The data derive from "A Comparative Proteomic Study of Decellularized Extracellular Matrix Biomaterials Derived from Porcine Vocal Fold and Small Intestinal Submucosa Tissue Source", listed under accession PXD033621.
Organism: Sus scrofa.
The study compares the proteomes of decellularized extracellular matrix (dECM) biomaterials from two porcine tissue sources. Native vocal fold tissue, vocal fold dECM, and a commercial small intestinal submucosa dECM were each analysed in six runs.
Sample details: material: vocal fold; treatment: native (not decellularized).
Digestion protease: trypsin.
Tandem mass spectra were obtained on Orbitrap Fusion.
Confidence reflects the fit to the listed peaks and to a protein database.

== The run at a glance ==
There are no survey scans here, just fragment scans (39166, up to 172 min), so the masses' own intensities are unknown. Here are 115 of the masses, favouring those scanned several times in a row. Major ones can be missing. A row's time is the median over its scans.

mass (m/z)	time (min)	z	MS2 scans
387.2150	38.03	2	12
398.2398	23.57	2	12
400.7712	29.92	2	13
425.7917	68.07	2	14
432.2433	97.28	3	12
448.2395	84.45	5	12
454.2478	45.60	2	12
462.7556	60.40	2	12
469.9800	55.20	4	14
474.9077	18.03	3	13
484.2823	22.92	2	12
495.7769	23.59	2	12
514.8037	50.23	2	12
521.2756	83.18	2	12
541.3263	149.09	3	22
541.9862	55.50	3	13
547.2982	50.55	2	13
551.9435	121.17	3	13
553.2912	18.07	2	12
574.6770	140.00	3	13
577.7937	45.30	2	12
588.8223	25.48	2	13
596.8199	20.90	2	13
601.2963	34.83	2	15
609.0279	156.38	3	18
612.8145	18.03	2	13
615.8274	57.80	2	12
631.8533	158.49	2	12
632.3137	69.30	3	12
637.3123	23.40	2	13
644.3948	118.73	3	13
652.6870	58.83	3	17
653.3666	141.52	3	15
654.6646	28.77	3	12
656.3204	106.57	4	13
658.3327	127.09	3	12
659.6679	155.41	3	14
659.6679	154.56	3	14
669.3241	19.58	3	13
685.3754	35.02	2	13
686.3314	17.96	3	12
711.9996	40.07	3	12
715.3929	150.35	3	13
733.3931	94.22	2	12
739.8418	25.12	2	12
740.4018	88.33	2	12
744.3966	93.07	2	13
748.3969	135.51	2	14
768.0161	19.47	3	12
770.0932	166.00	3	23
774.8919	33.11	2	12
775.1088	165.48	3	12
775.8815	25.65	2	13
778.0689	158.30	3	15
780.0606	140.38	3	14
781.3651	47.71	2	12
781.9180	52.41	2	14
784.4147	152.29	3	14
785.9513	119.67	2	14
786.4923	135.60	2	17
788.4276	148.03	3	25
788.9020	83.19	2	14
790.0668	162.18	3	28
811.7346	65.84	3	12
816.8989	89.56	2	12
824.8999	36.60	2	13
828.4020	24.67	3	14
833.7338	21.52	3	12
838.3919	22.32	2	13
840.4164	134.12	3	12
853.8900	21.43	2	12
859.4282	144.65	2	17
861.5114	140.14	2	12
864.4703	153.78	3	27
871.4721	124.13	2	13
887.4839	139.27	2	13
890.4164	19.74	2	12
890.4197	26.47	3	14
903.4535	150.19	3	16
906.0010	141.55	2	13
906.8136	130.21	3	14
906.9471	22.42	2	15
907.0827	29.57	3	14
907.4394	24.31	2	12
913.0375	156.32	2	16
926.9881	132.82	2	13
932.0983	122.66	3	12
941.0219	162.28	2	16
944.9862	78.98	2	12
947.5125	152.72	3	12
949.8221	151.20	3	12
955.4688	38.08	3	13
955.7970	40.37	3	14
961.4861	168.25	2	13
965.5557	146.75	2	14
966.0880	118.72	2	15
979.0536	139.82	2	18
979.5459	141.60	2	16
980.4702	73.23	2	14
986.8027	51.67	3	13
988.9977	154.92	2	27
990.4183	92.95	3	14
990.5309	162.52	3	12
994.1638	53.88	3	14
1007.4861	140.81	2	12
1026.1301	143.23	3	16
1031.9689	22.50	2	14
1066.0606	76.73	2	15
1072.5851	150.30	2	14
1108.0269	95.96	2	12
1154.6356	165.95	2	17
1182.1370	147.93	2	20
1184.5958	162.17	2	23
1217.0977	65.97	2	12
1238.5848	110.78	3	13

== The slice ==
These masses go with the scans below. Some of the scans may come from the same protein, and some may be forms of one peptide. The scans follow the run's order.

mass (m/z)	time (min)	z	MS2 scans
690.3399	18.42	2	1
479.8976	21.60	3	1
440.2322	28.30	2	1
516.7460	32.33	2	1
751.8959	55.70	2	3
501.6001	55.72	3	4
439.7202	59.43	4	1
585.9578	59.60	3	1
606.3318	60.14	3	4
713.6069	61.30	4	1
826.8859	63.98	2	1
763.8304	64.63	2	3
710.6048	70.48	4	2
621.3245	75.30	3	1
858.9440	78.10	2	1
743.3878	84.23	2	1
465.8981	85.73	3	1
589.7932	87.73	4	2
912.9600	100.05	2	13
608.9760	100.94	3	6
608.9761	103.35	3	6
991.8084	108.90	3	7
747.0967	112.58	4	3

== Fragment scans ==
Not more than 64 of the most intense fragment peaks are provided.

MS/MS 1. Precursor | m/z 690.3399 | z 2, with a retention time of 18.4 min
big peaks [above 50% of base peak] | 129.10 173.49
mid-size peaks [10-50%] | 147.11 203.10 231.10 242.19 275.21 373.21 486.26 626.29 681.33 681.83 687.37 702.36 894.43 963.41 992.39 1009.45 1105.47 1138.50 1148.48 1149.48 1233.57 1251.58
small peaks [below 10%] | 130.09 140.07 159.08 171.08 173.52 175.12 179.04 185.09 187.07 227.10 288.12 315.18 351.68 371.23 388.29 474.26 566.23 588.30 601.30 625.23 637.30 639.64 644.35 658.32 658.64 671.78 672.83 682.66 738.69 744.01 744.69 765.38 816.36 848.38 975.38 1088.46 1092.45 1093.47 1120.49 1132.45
Identified fragments: y1-H2O 129.10, y1-NH3 130.09, y1 147.11, b2 242.19, y2 275.21, b3 371.23, y3 388.29, b4 486.26, y10++ 626.29, precursor-H2O++ 681.33, precursor-NH3++ 681.83, y6 765.38, y7 894.43, b8 992.39, y8 1009.45, b9 1105.47, y9-H2O 1120.49, y9 1138.50, b10 1233.57, y10 1251.58
First choice: KLEDEC[Carboxymethyl]SELKK
Estimated confidence: 0.99
Likely co-fragmented peptide: TEGENC[Carboxymethyl]VNTPEK, 2+, precursor 689.79. Ions: b2 231.10, b3 288.12, y3 373.21, y4 474.26, y5 588.30, y6 687.37, y7 848.38

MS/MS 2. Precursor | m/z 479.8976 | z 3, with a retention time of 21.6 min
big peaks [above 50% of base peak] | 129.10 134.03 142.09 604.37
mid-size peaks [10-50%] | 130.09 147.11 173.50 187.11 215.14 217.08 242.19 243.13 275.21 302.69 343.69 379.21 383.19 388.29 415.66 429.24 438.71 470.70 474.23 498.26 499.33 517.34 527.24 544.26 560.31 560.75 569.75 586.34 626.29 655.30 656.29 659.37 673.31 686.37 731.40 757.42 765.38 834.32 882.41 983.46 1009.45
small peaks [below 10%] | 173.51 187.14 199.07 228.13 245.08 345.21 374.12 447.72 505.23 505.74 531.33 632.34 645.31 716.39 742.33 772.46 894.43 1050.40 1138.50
Compared with scan 1, this peptide measures about 58.01 Da heavier. Shared peaks include scan 1's y1, y2, y3, y6, y7, y8, y9 and y10++. Moved by the same mass: that scan's b3 to 429.24, b4 to 544.26, b8 to 1050.40.
Identified fragments: y1-H2O 129.10, y1-NH3 130.09, b2-NH3++ 142.09, y1 147.11, internal-SE-H2O 199.07, internal-LE-CO 215.14, internal-SE 217.08, internal-LK 242.19, internal-LE 243.13, internal-ED 245.08, y2 275.21, y5++ 302.69, internal-EDE 374.12, y6++ 383.19, y3 388.29, b3 429.24, y7-H2O++ 438.71, y7++ 447.72, precursor-NH3+++ 474.23, y4-H2O 499.33, y8++ 505.23, y4 517.34, b4-NH3 527.24, b4 544.26, y9-H2O++ 560.75, y9++ 569.75, y5 604.37, y10++ 626.29, a5 645.31, b5-H2O 655.30, b5 673.31, y6 765.38, b6 834.32, y7 894.43, y8 1009.45, b8 1050.40, y9 1138.50
First choice: K[Carboxymethyl]LEDEC[Carboxymethyl]SELKK
Estimated confidence: 0.75
Competing matches: another sequence or form (0.25)

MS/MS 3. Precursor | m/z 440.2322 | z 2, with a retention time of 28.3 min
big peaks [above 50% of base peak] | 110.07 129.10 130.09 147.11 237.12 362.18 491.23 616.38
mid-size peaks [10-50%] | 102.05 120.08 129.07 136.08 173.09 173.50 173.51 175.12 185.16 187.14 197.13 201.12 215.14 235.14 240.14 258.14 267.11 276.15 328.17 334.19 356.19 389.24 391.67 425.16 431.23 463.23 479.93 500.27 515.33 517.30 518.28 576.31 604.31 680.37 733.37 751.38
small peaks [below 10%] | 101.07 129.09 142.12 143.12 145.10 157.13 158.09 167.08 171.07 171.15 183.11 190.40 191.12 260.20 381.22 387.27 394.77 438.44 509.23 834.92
Identified fragments: imm Q 101.07, imm E 102.05, imm H 110.07, y1-H2O 129.10, y1-NH3 130.09, y1 147.11, a2 197.13, y2-H2O 258.14, y2 276.15, y5++ 328.17, a3 334.19, b3 362.18, y3 389.24, precursor-H2O++ 431.23, b4 491.23, y4-H2O 500.27, internal-HELE 509.23, y4 518.28, b5 604.31
First choice: [Gln->pyro-Glu]-QIHELEK
Estimated confidence: 0.80
Competing matches: another sequence or form (0.20)

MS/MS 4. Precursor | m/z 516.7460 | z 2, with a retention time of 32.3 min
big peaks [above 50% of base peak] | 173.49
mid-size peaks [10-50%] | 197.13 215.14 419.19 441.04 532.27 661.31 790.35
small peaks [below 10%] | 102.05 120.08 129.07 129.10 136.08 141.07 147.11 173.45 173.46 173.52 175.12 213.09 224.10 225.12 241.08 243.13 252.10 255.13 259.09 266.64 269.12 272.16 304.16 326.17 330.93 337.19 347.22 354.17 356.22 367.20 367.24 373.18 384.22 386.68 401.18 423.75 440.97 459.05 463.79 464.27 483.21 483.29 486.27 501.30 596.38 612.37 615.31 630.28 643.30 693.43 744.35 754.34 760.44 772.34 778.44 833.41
Identified fragments: a1 102.05, y1 175.12, a2 215.14, b2-H2O 225.12, internal-EE-H2O 241.08, b2 243.13, internal-EE 259.09, y4++ 266.64, y2 304.16, b3-H2O 354.17, y6-H2O++ 386.68, y3-H2O 401.18, y3 419.19, b4-H2O 483.21, y4 532.27, y5-H2O 643.30, y5 661.31, y6-H2O 772.34, y6 790.35
First choice: ELEEIS[Formyl]ER
Estimated confidence: 0.45
Competing matches: ELEELS[Formyl]ER (0.45)
These differ only by I and L, which have the same mass.

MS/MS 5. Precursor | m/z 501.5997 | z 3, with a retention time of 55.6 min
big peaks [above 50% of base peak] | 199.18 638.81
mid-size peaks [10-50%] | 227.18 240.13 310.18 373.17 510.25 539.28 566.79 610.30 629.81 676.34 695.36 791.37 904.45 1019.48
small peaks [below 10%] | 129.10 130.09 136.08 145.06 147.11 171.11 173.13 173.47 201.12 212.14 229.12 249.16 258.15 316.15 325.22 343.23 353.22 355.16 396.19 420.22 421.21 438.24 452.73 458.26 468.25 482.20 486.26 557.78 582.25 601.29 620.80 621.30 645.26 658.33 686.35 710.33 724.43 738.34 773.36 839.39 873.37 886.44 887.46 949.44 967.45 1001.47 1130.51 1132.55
Identified fragments: y1-H2O 129.10, y1-NH3 130.09, imm Y 136.08, internal-GS 145.06, y1 147.11, internal-LG 171.11, internal-SI-CO 173.13, a2 199.18, internal-SI 201.12, b2 227.18, internal-ID 229.12, internal-LGS-H2O 240.13, internal-LGS 258.15, y2 310.18, internal-SID 316.15, b4-H2O 353.22, internal-GSID 373.17, y6++ 396.19, y3-H2O 420.22, y3-NH3 421.21, y3 438.24, y7++ 452.73, internal-DHTQ 482.20, y8++ 510.25, y4 539.28, y9-H2O++ 557.78, y9++ 566.79, y10-H2O++ 601.29, y10++ 610.30, y11-H2O++ 629.81, y11++ 638.81, y5-H2O 658.33, y5 676.34, y12-H2O++ 686.35, y12++ 695.36, y6-H2O 773.36, y6 791.37, y7-H2O 886.44, y7 904.45, y8-H2O 1001.47, y8 1019.48
First choice: LLGSIDIDHTQYK
Estimated confidence: 0.99

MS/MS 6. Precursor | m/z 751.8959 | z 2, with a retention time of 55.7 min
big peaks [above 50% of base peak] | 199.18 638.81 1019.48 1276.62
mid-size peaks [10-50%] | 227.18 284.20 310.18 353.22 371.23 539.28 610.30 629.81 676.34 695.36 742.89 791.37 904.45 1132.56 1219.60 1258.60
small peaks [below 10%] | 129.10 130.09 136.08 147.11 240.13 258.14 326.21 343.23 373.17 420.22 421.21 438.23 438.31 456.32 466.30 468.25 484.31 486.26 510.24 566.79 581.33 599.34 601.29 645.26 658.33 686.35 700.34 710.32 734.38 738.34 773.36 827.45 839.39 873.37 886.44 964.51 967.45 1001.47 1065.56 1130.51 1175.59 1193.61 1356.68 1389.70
The same neutral mass as scan 5, at another charge and at about the same time. Recurring here: scan 5's y6, y7, y8, y8++, y9++, y10++, y11++ and y12++.
Identified fragments: y1-H2O 129.10, y1-NH3 130.09, imm Y 136.08, y1 147.11, a2 199.18, b2 227.18, internal-LGS-H2O 240.13, internal-LGS 258.14, b3 284.20, y2 310.18, a4 343.23, b4-H2O 353.22, b4 371.23, internal-GSID 373.17, y3-H2O 420.22, y3-NH3 421.21, y3 438.23, a5 456.32, b5-H2O 466.30, b5 484.31, y8++ 510.24, y4 539.28, y9++ 566.79, b6-H2O 581.33, b6 599.34, y10-H2O++ 601.29, y10++ 610.30, y11-H2O++ 629.81, y11++ 638.81, y5-H2O 658.33, y5 676.34, y12-H2O++ 686.35, y12++ 695.36, precursor-H2O++ 742.89, y6-H2O 773.36, y6 791.37, b8 827.45, y7-H2O 886.44, y7 904.45, b9 964.51, y8-H2O 1001.47, y8 1019.48, b10 1065.56, y9 1132.56, b11 1193.61, y10 1219.60, y11-H2O 1258.60, y11 1276.62, b12 1356.68, y12 1389.70
First choice: LLGSIDIDHTQYK
Estimated confidence: 0.99

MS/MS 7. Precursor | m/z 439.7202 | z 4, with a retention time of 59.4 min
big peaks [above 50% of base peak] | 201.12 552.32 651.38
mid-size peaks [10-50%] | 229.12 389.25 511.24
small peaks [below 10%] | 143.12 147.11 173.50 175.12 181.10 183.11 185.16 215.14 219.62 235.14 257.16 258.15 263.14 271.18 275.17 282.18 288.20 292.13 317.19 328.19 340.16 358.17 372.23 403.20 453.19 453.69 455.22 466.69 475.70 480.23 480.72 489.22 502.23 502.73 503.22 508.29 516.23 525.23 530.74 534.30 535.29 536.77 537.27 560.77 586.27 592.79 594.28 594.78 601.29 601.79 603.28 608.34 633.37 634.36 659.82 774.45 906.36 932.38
Identified fragments: y1 147.11, y3++ 219.62, y2-H2O 257.16, y2-NH3 258.15, y2 275.17, b3-H2O 340.16, b3 358.17, b4 455.22, b8-H2O++ 466.69, b8++ 475.70, b9-H2O++ 516.23, b9++ 525.23, y10-NH3++ 586.27, b11-H2O++ 594.28, y10++ 594.78, b11++ 603.28, y5 608.34, b12++ 659.82, b8-H2O 932.38
First choice: NKDPLNETVVGLYQK plus a calcium ion in place of two protons (+37.947 Da), site not determined
Estimated confidence: 0.40
Competing matches: another sequence or form (0.60)

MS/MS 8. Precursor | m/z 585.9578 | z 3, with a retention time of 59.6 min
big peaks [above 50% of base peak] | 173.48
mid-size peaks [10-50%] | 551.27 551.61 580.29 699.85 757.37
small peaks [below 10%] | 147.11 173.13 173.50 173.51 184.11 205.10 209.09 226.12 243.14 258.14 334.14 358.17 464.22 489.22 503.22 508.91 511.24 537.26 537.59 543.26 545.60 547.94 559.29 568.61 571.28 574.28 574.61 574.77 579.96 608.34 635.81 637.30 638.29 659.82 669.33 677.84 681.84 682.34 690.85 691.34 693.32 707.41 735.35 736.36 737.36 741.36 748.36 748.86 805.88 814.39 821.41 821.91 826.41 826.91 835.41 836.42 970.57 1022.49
Identified fragments: y1 147.11, b2-NH3 226.12, b2 243.14, y2-NH3 258.14, b3 358.17, y14+++ 547.94, b5-NH3 551.27, b10++ 574.77, precursor-H2O+++ 579.96, precursor-NH3+++ 580.29, y5 608.34, b12++ 659.82, b6 682.34, y12-H2O++ 690.85, y12-NH3++ 691.34, y12++ 699.85, y6 707.41, b13++ 741.36, y13-H2O++ 748.36, y13-NH3++ 748.86, y13++ 757.37, y14++ 821.41, y14++ isotope 821.91
First choice: NKDPLNETVVGLYQK with a calcium ion in place of two protons (+37.947 Da); the site is not settled
Estimated confidence: 0.90

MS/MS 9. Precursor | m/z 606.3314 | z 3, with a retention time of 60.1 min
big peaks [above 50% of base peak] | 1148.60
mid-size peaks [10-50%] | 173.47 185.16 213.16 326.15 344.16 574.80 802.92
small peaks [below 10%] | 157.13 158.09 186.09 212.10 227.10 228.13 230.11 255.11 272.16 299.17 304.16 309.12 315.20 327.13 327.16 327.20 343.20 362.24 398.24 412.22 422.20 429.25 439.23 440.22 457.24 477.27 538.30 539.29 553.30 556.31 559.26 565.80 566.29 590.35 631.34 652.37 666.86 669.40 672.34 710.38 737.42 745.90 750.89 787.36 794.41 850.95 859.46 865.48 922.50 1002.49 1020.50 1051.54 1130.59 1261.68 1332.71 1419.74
Identified fragments: internal-NA-CO 158.09, a2 185.16, internal-NA 186.09, internal-ASA-H2O 212.10, b2 213.16, internal-PE 227.10, internal-LN 228.13, internal-ASA 230.11, internal-SAI 272.16, internal-LNA 299.17, b3 327.20, internal-ASAI 343.20, internal-NASA 344.16, y3 362.24, b4 398.24, y4 477.27, b6-H2O 538.30, b6-NH3 539.29, b6 556.31, internal-PEGQF 559.26, y10-H2O++ 565.80, y10-NH3++ 566.29, y10++ 574.80, y5 590.35, y11++ 631.34, b7-NH3 652.37, y12++ 666.86, b7 669.40, internal-PEGQFI 672.34, y13++ 710.38, y6 737.42, y14++ 745.90, y15-NH3++ 794.41, y15++ 802.92, y16-NH3++ 850.95, y16++ 859.46, y7 865.48, y8 922.50, y9 1051.54, y10-H2O 1130.59, y10 1148.60, y11 1261.68, y12 1332.71, y13 1419.74
First choice: VLNASAIPEGQFIDSKK
Estimated confidence: 0.99

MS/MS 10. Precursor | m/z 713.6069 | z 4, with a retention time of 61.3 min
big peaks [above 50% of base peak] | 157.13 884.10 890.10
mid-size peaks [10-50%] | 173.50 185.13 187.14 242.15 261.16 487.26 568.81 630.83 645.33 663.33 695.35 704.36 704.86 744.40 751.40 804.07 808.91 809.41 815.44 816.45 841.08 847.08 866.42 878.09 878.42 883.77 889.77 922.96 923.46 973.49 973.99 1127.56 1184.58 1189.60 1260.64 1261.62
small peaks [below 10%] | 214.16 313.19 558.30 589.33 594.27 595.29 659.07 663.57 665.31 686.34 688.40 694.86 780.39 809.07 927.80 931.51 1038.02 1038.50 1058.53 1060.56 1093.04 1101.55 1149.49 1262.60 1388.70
Identified fragments: a2 157.13, b2 185.13, y2 261.16, b3 313.19, y5 589.33, y11++ 630.83, y12-NH3++ 686.34, y6 688.40, y12++ 694.86, y13++ 751.40, y20+++ 780.39, y21+++ 804.07, y14++ 808.91, y22+++ 847.08, y15++ 866.42, y23+++ 889.77, y23+++ isotope 890.10, y16++ 922.96, y16++ isotope 923.46, y8 931.51, y17++ 973.49, y17++ isotope 973.99, y9 1060.56, y19-NH3++ 1093.04, y19++ 1101.55, y10 1189.60, y11 1260.64, y12 1388.70
First choice: ALQEAHQQTLDDLQAEEDKVNTLNK
Estimated confidence: 0.99

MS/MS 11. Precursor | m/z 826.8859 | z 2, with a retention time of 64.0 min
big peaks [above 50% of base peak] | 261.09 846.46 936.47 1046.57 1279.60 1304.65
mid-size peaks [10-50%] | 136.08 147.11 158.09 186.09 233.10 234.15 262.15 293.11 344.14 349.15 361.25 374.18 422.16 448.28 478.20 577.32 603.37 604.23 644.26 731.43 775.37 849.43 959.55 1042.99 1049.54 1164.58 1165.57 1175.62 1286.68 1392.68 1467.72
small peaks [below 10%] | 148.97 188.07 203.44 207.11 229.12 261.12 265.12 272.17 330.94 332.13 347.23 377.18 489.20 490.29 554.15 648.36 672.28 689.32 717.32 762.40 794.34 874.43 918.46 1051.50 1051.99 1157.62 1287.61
Identified fragments: y1 147.11, internal-ID 229.12, a2 233.10, y2 234.15, b2 261.09, internal-IDD 344.14, y3 347.23, b3 374.18, y4 448.28, b4 489.20, y5 577.32, b5 604.23, y6 648.36, a6 689.32, b6 717.32, y7 762.40, y8 849.43, y9-H2O 918.46, y9 936.47, y10 1049.54, y11 1164.58, y12 1279.60, y13 1392.68
First choice: MEIDDLSSNAETISK
Estimated confidence: 0.99
Likely co-fragmented peptide: NAYEESLDQLETLK, 2+, precursor 826.90. Ions: b2 186.09, b3 349.15, y3 361.25, b4 478.20, y5 603.37, y6 731.43, y7 846.46, y8 959.55, y9 1046.57, y10 1175.62, y11 1304.65, y12 1467.72

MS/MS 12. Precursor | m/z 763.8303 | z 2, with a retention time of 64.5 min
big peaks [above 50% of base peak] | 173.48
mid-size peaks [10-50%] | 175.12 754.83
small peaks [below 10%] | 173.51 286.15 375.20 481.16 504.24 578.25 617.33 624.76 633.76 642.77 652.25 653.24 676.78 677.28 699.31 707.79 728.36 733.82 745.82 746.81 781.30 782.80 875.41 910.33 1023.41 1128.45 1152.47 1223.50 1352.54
Identified fragments: -
First choice: unassigned

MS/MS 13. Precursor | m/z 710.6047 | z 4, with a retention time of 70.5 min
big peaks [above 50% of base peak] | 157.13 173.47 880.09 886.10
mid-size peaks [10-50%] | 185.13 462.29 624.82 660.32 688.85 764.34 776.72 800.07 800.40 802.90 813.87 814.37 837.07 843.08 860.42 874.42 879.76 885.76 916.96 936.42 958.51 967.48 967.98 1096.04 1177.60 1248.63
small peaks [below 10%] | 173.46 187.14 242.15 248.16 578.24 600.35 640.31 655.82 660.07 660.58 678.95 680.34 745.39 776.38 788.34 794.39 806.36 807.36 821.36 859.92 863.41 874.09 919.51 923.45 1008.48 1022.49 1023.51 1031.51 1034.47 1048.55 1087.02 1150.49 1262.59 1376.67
Identified fragments: a2 157.13, b2 185.13, y2 248.16, y4 462.29, y11++ 624.82, y12-NH3++ 680.34, y12++ 688.85, y13++ 745.39, y20+++ 776.38, y20+++ isotope 776.72, y14-NH3++ 794.39, y21+++ 800.07, y21+++ isotope 800.40, y14++ 802.90, y22+++ 843.08, y15++ 860.42, y23+++ 885.76, y23+++ isotope 886.10, y16++ 916.96, y8 919.51, y24+++ 923.45, y17++ 967.48, y17++ isotope 967.98, y18++ 1031.51, y9 1048.55, y19-NH3++ 1087.02, y10 1177.60, y11 1248.63, y12 1376.67
First choice: ALQEAHQQTLDDLQAEEDKVN[Deamidated]TLTK
Estimated confidence: 0.95

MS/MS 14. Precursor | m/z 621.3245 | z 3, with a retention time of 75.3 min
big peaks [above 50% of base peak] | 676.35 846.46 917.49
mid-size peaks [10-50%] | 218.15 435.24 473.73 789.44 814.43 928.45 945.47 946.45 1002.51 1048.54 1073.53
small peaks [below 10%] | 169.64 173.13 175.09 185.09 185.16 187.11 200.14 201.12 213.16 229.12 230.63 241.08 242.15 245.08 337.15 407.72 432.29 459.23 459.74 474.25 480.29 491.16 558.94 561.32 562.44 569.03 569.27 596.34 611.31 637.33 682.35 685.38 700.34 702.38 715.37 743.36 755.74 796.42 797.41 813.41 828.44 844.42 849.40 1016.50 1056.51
Identified fragments: y2-H2O 200.14, y2-NH3 201.12, y2 218.15, internal-LD 229.12, internal-AGL 242.15, internal-DE 245.08, b7++ 407.72, y4 432.29, y5 561.32, y6 676.35, y7 789.44, b7-H2O 796.42, b7-NH3 797.41, b7 814.43, y8 846.46, y9 917.49, b8-NH3 928.45, b8 945.47, y10 1048.54, b10 1073.53
First choice: VKNLTEEMAGLDETIAK
Estimated confidence: 0.99

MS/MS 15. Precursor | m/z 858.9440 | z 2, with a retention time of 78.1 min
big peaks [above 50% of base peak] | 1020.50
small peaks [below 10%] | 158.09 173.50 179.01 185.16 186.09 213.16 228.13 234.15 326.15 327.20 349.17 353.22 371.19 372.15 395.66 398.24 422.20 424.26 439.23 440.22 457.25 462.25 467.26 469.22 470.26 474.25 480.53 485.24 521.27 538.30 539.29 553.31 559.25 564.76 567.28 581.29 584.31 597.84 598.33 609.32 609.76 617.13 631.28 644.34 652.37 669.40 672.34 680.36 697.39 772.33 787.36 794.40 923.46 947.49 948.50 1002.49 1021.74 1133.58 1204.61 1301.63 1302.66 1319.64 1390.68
Against scan 9, this peptide measures about 100.10 Da lighter. Recurring here: scan 9's b2, b3 and b4. Shifted by that mass: that scan's y13 to 1319.64 (y12 here).
Identified fragments: internal-NA-CO 158.09, a2 185.16, internal-NA 186.09, b2 213.16, internal-LN 228.13, y2 234.15, b3 327.20, y3 349.17, internal-AS[Formyl]AI 371.19, internal-NAS[Formyl]A 372.15, b4 398.24, y4 462.25, internal-PEGQF 559.25, b6-NH3 567.28, b6 584.31, y5 609.32, internal-PEGQFI 672.34, b7-NH3 680.36, b7 697.39, y7 794.40, y8 923.46, y9-H2O 1002.49, y9 1020.50, y10 1133.58, y11 1204.61, y12-H2O 1301.63, y12 1319.64, y13 1390.68
First choice: VLNAS[Formyl]AIPEGQFIDSK
Estimated confidence: 0.90

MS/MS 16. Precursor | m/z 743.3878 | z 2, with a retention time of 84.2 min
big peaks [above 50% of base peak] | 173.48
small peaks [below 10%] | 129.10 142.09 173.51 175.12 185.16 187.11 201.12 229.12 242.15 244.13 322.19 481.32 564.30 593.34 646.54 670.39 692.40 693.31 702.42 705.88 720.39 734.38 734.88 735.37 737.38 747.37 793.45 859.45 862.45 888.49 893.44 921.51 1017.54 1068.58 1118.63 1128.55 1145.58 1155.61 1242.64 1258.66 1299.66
Identified fragments: y1 175.12, b2 244.13, y2 322.19, y5 593.34, y6 692.40, b6 693.31, precursor-H2O++ 734.38, precursor-NH3++ 734.88, y7 793.45, b8 893.44, y8 921.51, y9 1068.58, y10 1155.61, y11 1242.64, y12 1299.66
First choice: K[Carboxymethyl]GSSFQTVSALFR
Estimated confidence: 0.75
Competing matches: another sequence or form (0.25)

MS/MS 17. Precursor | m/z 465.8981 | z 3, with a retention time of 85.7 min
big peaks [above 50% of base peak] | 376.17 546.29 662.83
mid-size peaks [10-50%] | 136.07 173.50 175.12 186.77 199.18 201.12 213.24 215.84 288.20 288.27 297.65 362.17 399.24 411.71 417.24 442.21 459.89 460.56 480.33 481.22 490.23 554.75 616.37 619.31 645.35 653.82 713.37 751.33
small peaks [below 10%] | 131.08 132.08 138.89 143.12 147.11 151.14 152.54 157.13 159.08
Identified fragments: a2 131.08, b2 159.08, y1 175.12, internal-SL 201.12, y2 288.20, y3-H2O 399.24, y3 417.24, precursor-H2O+++ 459.89, y4 546.29, y10++ 619.31, y5 645.35, y11-H2O++ 653.82, y11++ 662.83, b7 751.33
First choice: ASLLQAEVEELR plus a calcium ion in place of two protons (+37.947 Da), site not determined
Estimated confidence: 0.90

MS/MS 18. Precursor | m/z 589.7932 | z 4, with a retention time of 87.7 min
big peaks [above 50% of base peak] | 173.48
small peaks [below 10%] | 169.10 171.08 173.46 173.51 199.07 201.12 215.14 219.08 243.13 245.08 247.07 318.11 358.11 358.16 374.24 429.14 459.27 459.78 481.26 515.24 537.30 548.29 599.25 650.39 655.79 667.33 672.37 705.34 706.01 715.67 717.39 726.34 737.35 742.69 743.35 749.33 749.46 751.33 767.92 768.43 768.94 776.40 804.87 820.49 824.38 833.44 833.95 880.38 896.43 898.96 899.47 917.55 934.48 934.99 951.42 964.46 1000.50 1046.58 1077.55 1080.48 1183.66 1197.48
Identified fragments: a2 215.14, b2 243.13, internal-DMA 318.11, b3 358.16, y3 374.24, y8++ 459.27, y4 537.30, y5 650.39, b11++ 655.79, y18+++ 705.34, y12++ 717.39, b19+++ 737.35, y6 749.46, y13++ 767.92, y7 820.49, y14++ 833.44, y14++ isotope 833.95, y15++ 898.96, y15++ isotope 899.47, y8 917.55, y16++ 934.48, y16++ isotope 934.99, y9 1046.58, y10 1183.66
First choice: IEDMAMMTHLHEPAVLYNLK
Estimated confidence: 0.99

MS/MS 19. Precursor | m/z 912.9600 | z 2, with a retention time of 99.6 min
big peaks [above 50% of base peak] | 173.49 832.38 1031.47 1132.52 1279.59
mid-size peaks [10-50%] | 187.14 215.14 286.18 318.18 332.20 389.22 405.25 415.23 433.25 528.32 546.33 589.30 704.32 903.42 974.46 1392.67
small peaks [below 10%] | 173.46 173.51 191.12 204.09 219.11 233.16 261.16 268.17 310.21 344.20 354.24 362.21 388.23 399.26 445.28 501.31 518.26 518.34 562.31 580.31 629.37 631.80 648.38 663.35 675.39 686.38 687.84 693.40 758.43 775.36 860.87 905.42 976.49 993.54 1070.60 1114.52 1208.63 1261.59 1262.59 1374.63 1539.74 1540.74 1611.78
Identified fragments: a2 187.14, internal-AF-CO 191.12, b2 215.14, internal-AF 219.11, y3 261.16, b3-H2O 268.17, b3 286.18, y4 318.18, internal-LAF 332.20, internal-LFT-H2O 344.20, internal-LFT 362.21, y5 389.22, a4 405.25, b4-H2O 415.23, b4 433.25, internal-LAFL 445.28, y6 518.26, a5 518.34, b5-H2O 528.32, b5 546.33, y7 589.30, b6-H2O 675.39, y16-H2O++ 687.84, b6 693.40, y8 704.32, y9 775.36, y10 832.38, y11 903.42, y12 974.46, b10 993.54, y13 1031.47, y14-H2O 1114.52, y14 1132.52, y15-H2O 1261.59, y15-H2O isotope 1262.59, y15 1279.59, y16 1392.67, y17 1539.74, y17 isotope 1540.74
First choice: TLAFLFTGAAGADAEAGGGK
Estimated confidence: 0.99

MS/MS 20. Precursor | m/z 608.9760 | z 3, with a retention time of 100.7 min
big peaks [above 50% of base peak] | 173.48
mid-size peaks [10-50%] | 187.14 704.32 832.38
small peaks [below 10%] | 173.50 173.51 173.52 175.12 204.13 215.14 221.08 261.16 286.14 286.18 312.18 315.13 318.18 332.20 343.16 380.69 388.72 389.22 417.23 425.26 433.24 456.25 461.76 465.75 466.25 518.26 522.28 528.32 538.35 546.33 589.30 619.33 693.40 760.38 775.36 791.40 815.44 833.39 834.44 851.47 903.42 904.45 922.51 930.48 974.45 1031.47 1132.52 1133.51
The same neutral mass as scan 19, in a different charge state. The peaks in common include scan 19's y7, y8, y9, y10, y11, y12, y13 and y14.
Identified fragments: a2 187.14, y2 204.13, b2 215.14, y3 261.16, b3 286.18, internal-AGAD 315.13, y4 318.18, internal-LAF 332.20, y5 389.22, b4 433.24, y6 518.26, b5-H2O 528.32, b5 546.33, y7 589.30, b6 693.40, y8 704.32, y9 775.36, y10 832.38, b8 851.47, y11 903.42, b9 922.51, y12 974.45, y13 1031.47, y14 1132.52
First choice: TLAFLFTGAAGADAEAGGGK
Estimated confidence: 0.99

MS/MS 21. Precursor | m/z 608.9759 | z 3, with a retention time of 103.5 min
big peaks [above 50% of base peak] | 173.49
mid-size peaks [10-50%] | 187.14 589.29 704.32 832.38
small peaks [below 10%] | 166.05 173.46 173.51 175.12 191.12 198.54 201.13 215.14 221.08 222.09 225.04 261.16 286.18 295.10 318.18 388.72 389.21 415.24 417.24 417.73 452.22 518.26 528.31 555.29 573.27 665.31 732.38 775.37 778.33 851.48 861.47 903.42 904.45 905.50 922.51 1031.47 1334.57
Same precursor as scan 20, but 3 min later. The peaks in common include scan 20's y5, y6, y7, y8, y9, y10, y11 and y13.
Identified fragments: a2 187.14, b2 215.14, y3 261.16, b3 286.18, y4 318.18, y5 389.21, b4-H2O 415.24, y11++ 452.22, y6 518.26, b5-H2O 528.31, y7 589.29, y8 704.32, y9 775.37, y10 832.38, b8 851.48, y11 903.42, b9 922.51, y13 1031.47
First choice: TLAFLFTGAAGADAEAGGGK
Estimated confidence: 0.99

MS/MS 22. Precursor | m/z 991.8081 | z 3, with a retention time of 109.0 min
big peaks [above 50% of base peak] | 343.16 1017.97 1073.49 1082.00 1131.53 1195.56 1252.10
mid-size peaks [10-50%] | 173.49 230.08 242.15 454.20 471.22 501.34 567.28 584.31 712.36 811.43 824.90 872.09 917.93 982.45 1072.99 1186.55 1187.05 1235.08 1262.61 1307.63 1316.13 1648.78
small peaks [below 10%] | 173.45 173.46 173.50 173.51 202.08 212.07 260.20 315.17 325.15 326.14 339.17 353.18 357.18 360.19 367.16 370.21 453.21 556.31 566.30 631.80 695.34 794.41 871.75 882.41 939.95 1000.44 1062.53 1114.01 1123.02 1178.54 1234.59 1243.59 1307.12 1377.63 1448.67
Identified fragments: a2 202.08, b2-H2O 212.07, b2 230.08, internal-LQ 242.15, y2 260.20, a3 315.17, b3-H2O 325.15, b3-NH3 326.14, b3 343.16, internal-DLQ 357.18, internal-QLQ 370.21, b4-H2O 453.21, b4-NH3 454.20, b4 471.22, y4 501.34, a5 556.31, b5-H2O 566.30, b5-NH3 567.28, b5 584.31, y10++ 631.80, b6-NH3 695.34, b6 712.36, b7-NH3 794.41, b7 811.43, y14++ 824.90, y15++ 882.41, y16++ 917.93, y17++ 982.45, y18++ 1017.97, y8 1062.53, y19-H2O++ 1072.99, y19-NH3++ 1073.49, y19++ 1082.00, y20-NH3++ 1123.02, y20++ 1131.53, y21-H2O++ 1186.55, y21-NH3++ 1187.05, y21++ 1195.56, y22-NH3++ 1243.59, y22++ 1252.10, y10 1262.61, y23-H2O++ 1307.12, b12-H2O 1307.63, y23++ 1316.13, y11 1377.63, y12 1448.67, y14 1648.78
First choice: NDLQLQVQAEADSLADAEERC[Carboxymethyl]DQLIK
Estimated confidence: 0.99

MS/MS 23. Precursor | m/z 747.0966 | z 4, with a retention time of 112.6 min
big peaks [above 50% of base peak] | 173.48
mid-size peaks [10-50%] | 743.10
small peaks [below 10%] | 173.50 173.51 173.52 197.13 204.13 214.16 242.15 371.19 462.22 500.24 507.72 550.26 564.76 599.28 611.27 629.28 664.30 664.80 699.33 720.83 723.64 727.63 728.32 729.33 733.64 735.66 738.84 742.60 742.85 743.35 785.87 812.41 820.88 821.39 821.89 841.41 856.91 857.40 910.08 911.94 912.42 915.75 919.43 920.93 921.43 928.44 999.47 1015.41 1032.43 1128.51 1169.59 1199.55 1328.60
Identified fragments: y2 204.13, a2 214.16, b2 242.15, b3 371.19, y4 462.22, y9++ 500.24, b8-H2O++ 507.72, y10++ 564.76, y5 599.28, b5-NH3 611.27, b11-NH3++ 664.30, y12++ 664.80, b12-H2O++ 699.33, y6 728.32, y13++ 729.33, precursor-H2O++++ 742.60, precursor-NH3++++ 742.85, precursor-NH3++++ isotope 743.10, precursor-NH3++++ 2nd isotope 743.35, y14++ 785.87, b14-NH3++ 820.88, y15++ 821.39, y15++ isotope 821.89, y7 841.41, y16++ 856.91, y16++ isotope 857.40, y17-NH3++ 912.42, y17++ 920.93, y17++ isotope 921.43, y8 928.44, y9 999.47, b8-NH3 1015.41, b8 1032.43, y11 1199.55, y12 1328.60
First choice: QLEQEKC[Carboxymethyl]DIQAALEEAEASLEHEEGK
Estimated confidence: 0.99

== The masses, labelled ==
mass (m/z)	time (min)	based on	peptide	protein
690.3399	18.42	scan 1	KLEDEC[Carboxymethyl]SELKK	MYH1 (or a close relative)
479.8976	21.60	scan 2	K[Carboxymethyl]LEDEC[Carboxymethyl]SELKK (uncertain)	MYH1 (or a close relative), if the peptide is right
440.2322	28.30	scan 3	[Gln->pyro-Glu]-QIHELEK (uncertain)	a variant or close relative of MYH1, if the peptide is right
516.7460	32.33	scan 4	ELEEIS[Formyl]ER (I or L uncertain)	MYH1 (or a close relative)
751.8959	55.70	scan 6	LLGSIDIDHTQYK	MYH1 (or a close relative)
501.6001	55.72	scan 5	LLGSIDIDHTQYK	MYH1 (or a close relative)
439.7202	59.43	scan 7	NKDPLNETVVGLYQK, carrying a calcium ion in place of two protons (+37.947 Da) at an undetermined site (only a guess)	MYH1 (or a close relative), if the peptide is right
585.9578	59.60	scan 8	NKDPLNETVVGLYQK with a calcium ion in place of two protons (+37.947 Da); the site is not settled	MYH1 (or a close relative)
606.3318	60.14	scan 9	VLNASAIPEGQFIDSKK	MYH1 (or a close relative)
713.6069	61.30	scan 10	ALQEAHQQTLDDLQAEEDKVNTLNK	a variant or close relative of MYH1
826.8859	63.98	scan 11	MEIDDLSSNAETISK	a variant or close relative of MYH1
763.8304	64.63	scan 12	unlabelled	-
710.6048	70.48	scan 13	ALQEAHQQTLDDLQAEEDKVN[Deamidated]TLTK	MYH1 (or a close relative)
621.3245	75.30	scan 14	VKNLTEEMAGLDETIAK	MYH1 (or a close relative)
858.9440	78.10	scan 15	VLNAS[Formyl]AIPEGQFIDSK	MYH1 (or a close relative)
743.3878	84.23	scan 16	K[Carboxymethyl]GSSFQTVSALFR (uncertain)	MYH1 (or a close relative), if the peptide is right
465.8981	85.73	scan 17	ASLLQAEVEELR + a calcium ion in place of two protons (+37.947 Da) (site open)	a variant or close relative of MYH1
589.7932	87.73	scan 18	IEDMAMMTHLHEPAVLYNLK	MYH1 (or a close relative)
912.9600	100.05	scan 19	TLAFLFTGAAGADAEAGGGK	MYH1
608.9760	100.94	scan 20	TLAFLFTGAAGADAEAGGGK	MYH1
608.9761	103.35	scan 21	TLAFLFTGAAGADAEAGGGK	MYH1
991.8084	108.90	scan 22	NDLQLQVQAEADSLADAEERC[Carboxymethyl]DQLIK	MYH1
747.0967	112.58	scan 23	QLEQEKC[Carboxymethyl]DIQAALEEAEASLEHEEGK	a variant or close relative of MYH1

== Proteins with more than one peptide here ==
- Scans 1, 4, 5, 6, 8, 9, 10, 11, 13, 14, 15, 17, 18, 19, 20, 21, 22 and 23: 15 peptides of Myosin-1 (MYH1, Q9TV61) or of its close relatives. Scans 2, 3, 7 and 16 may belong here too.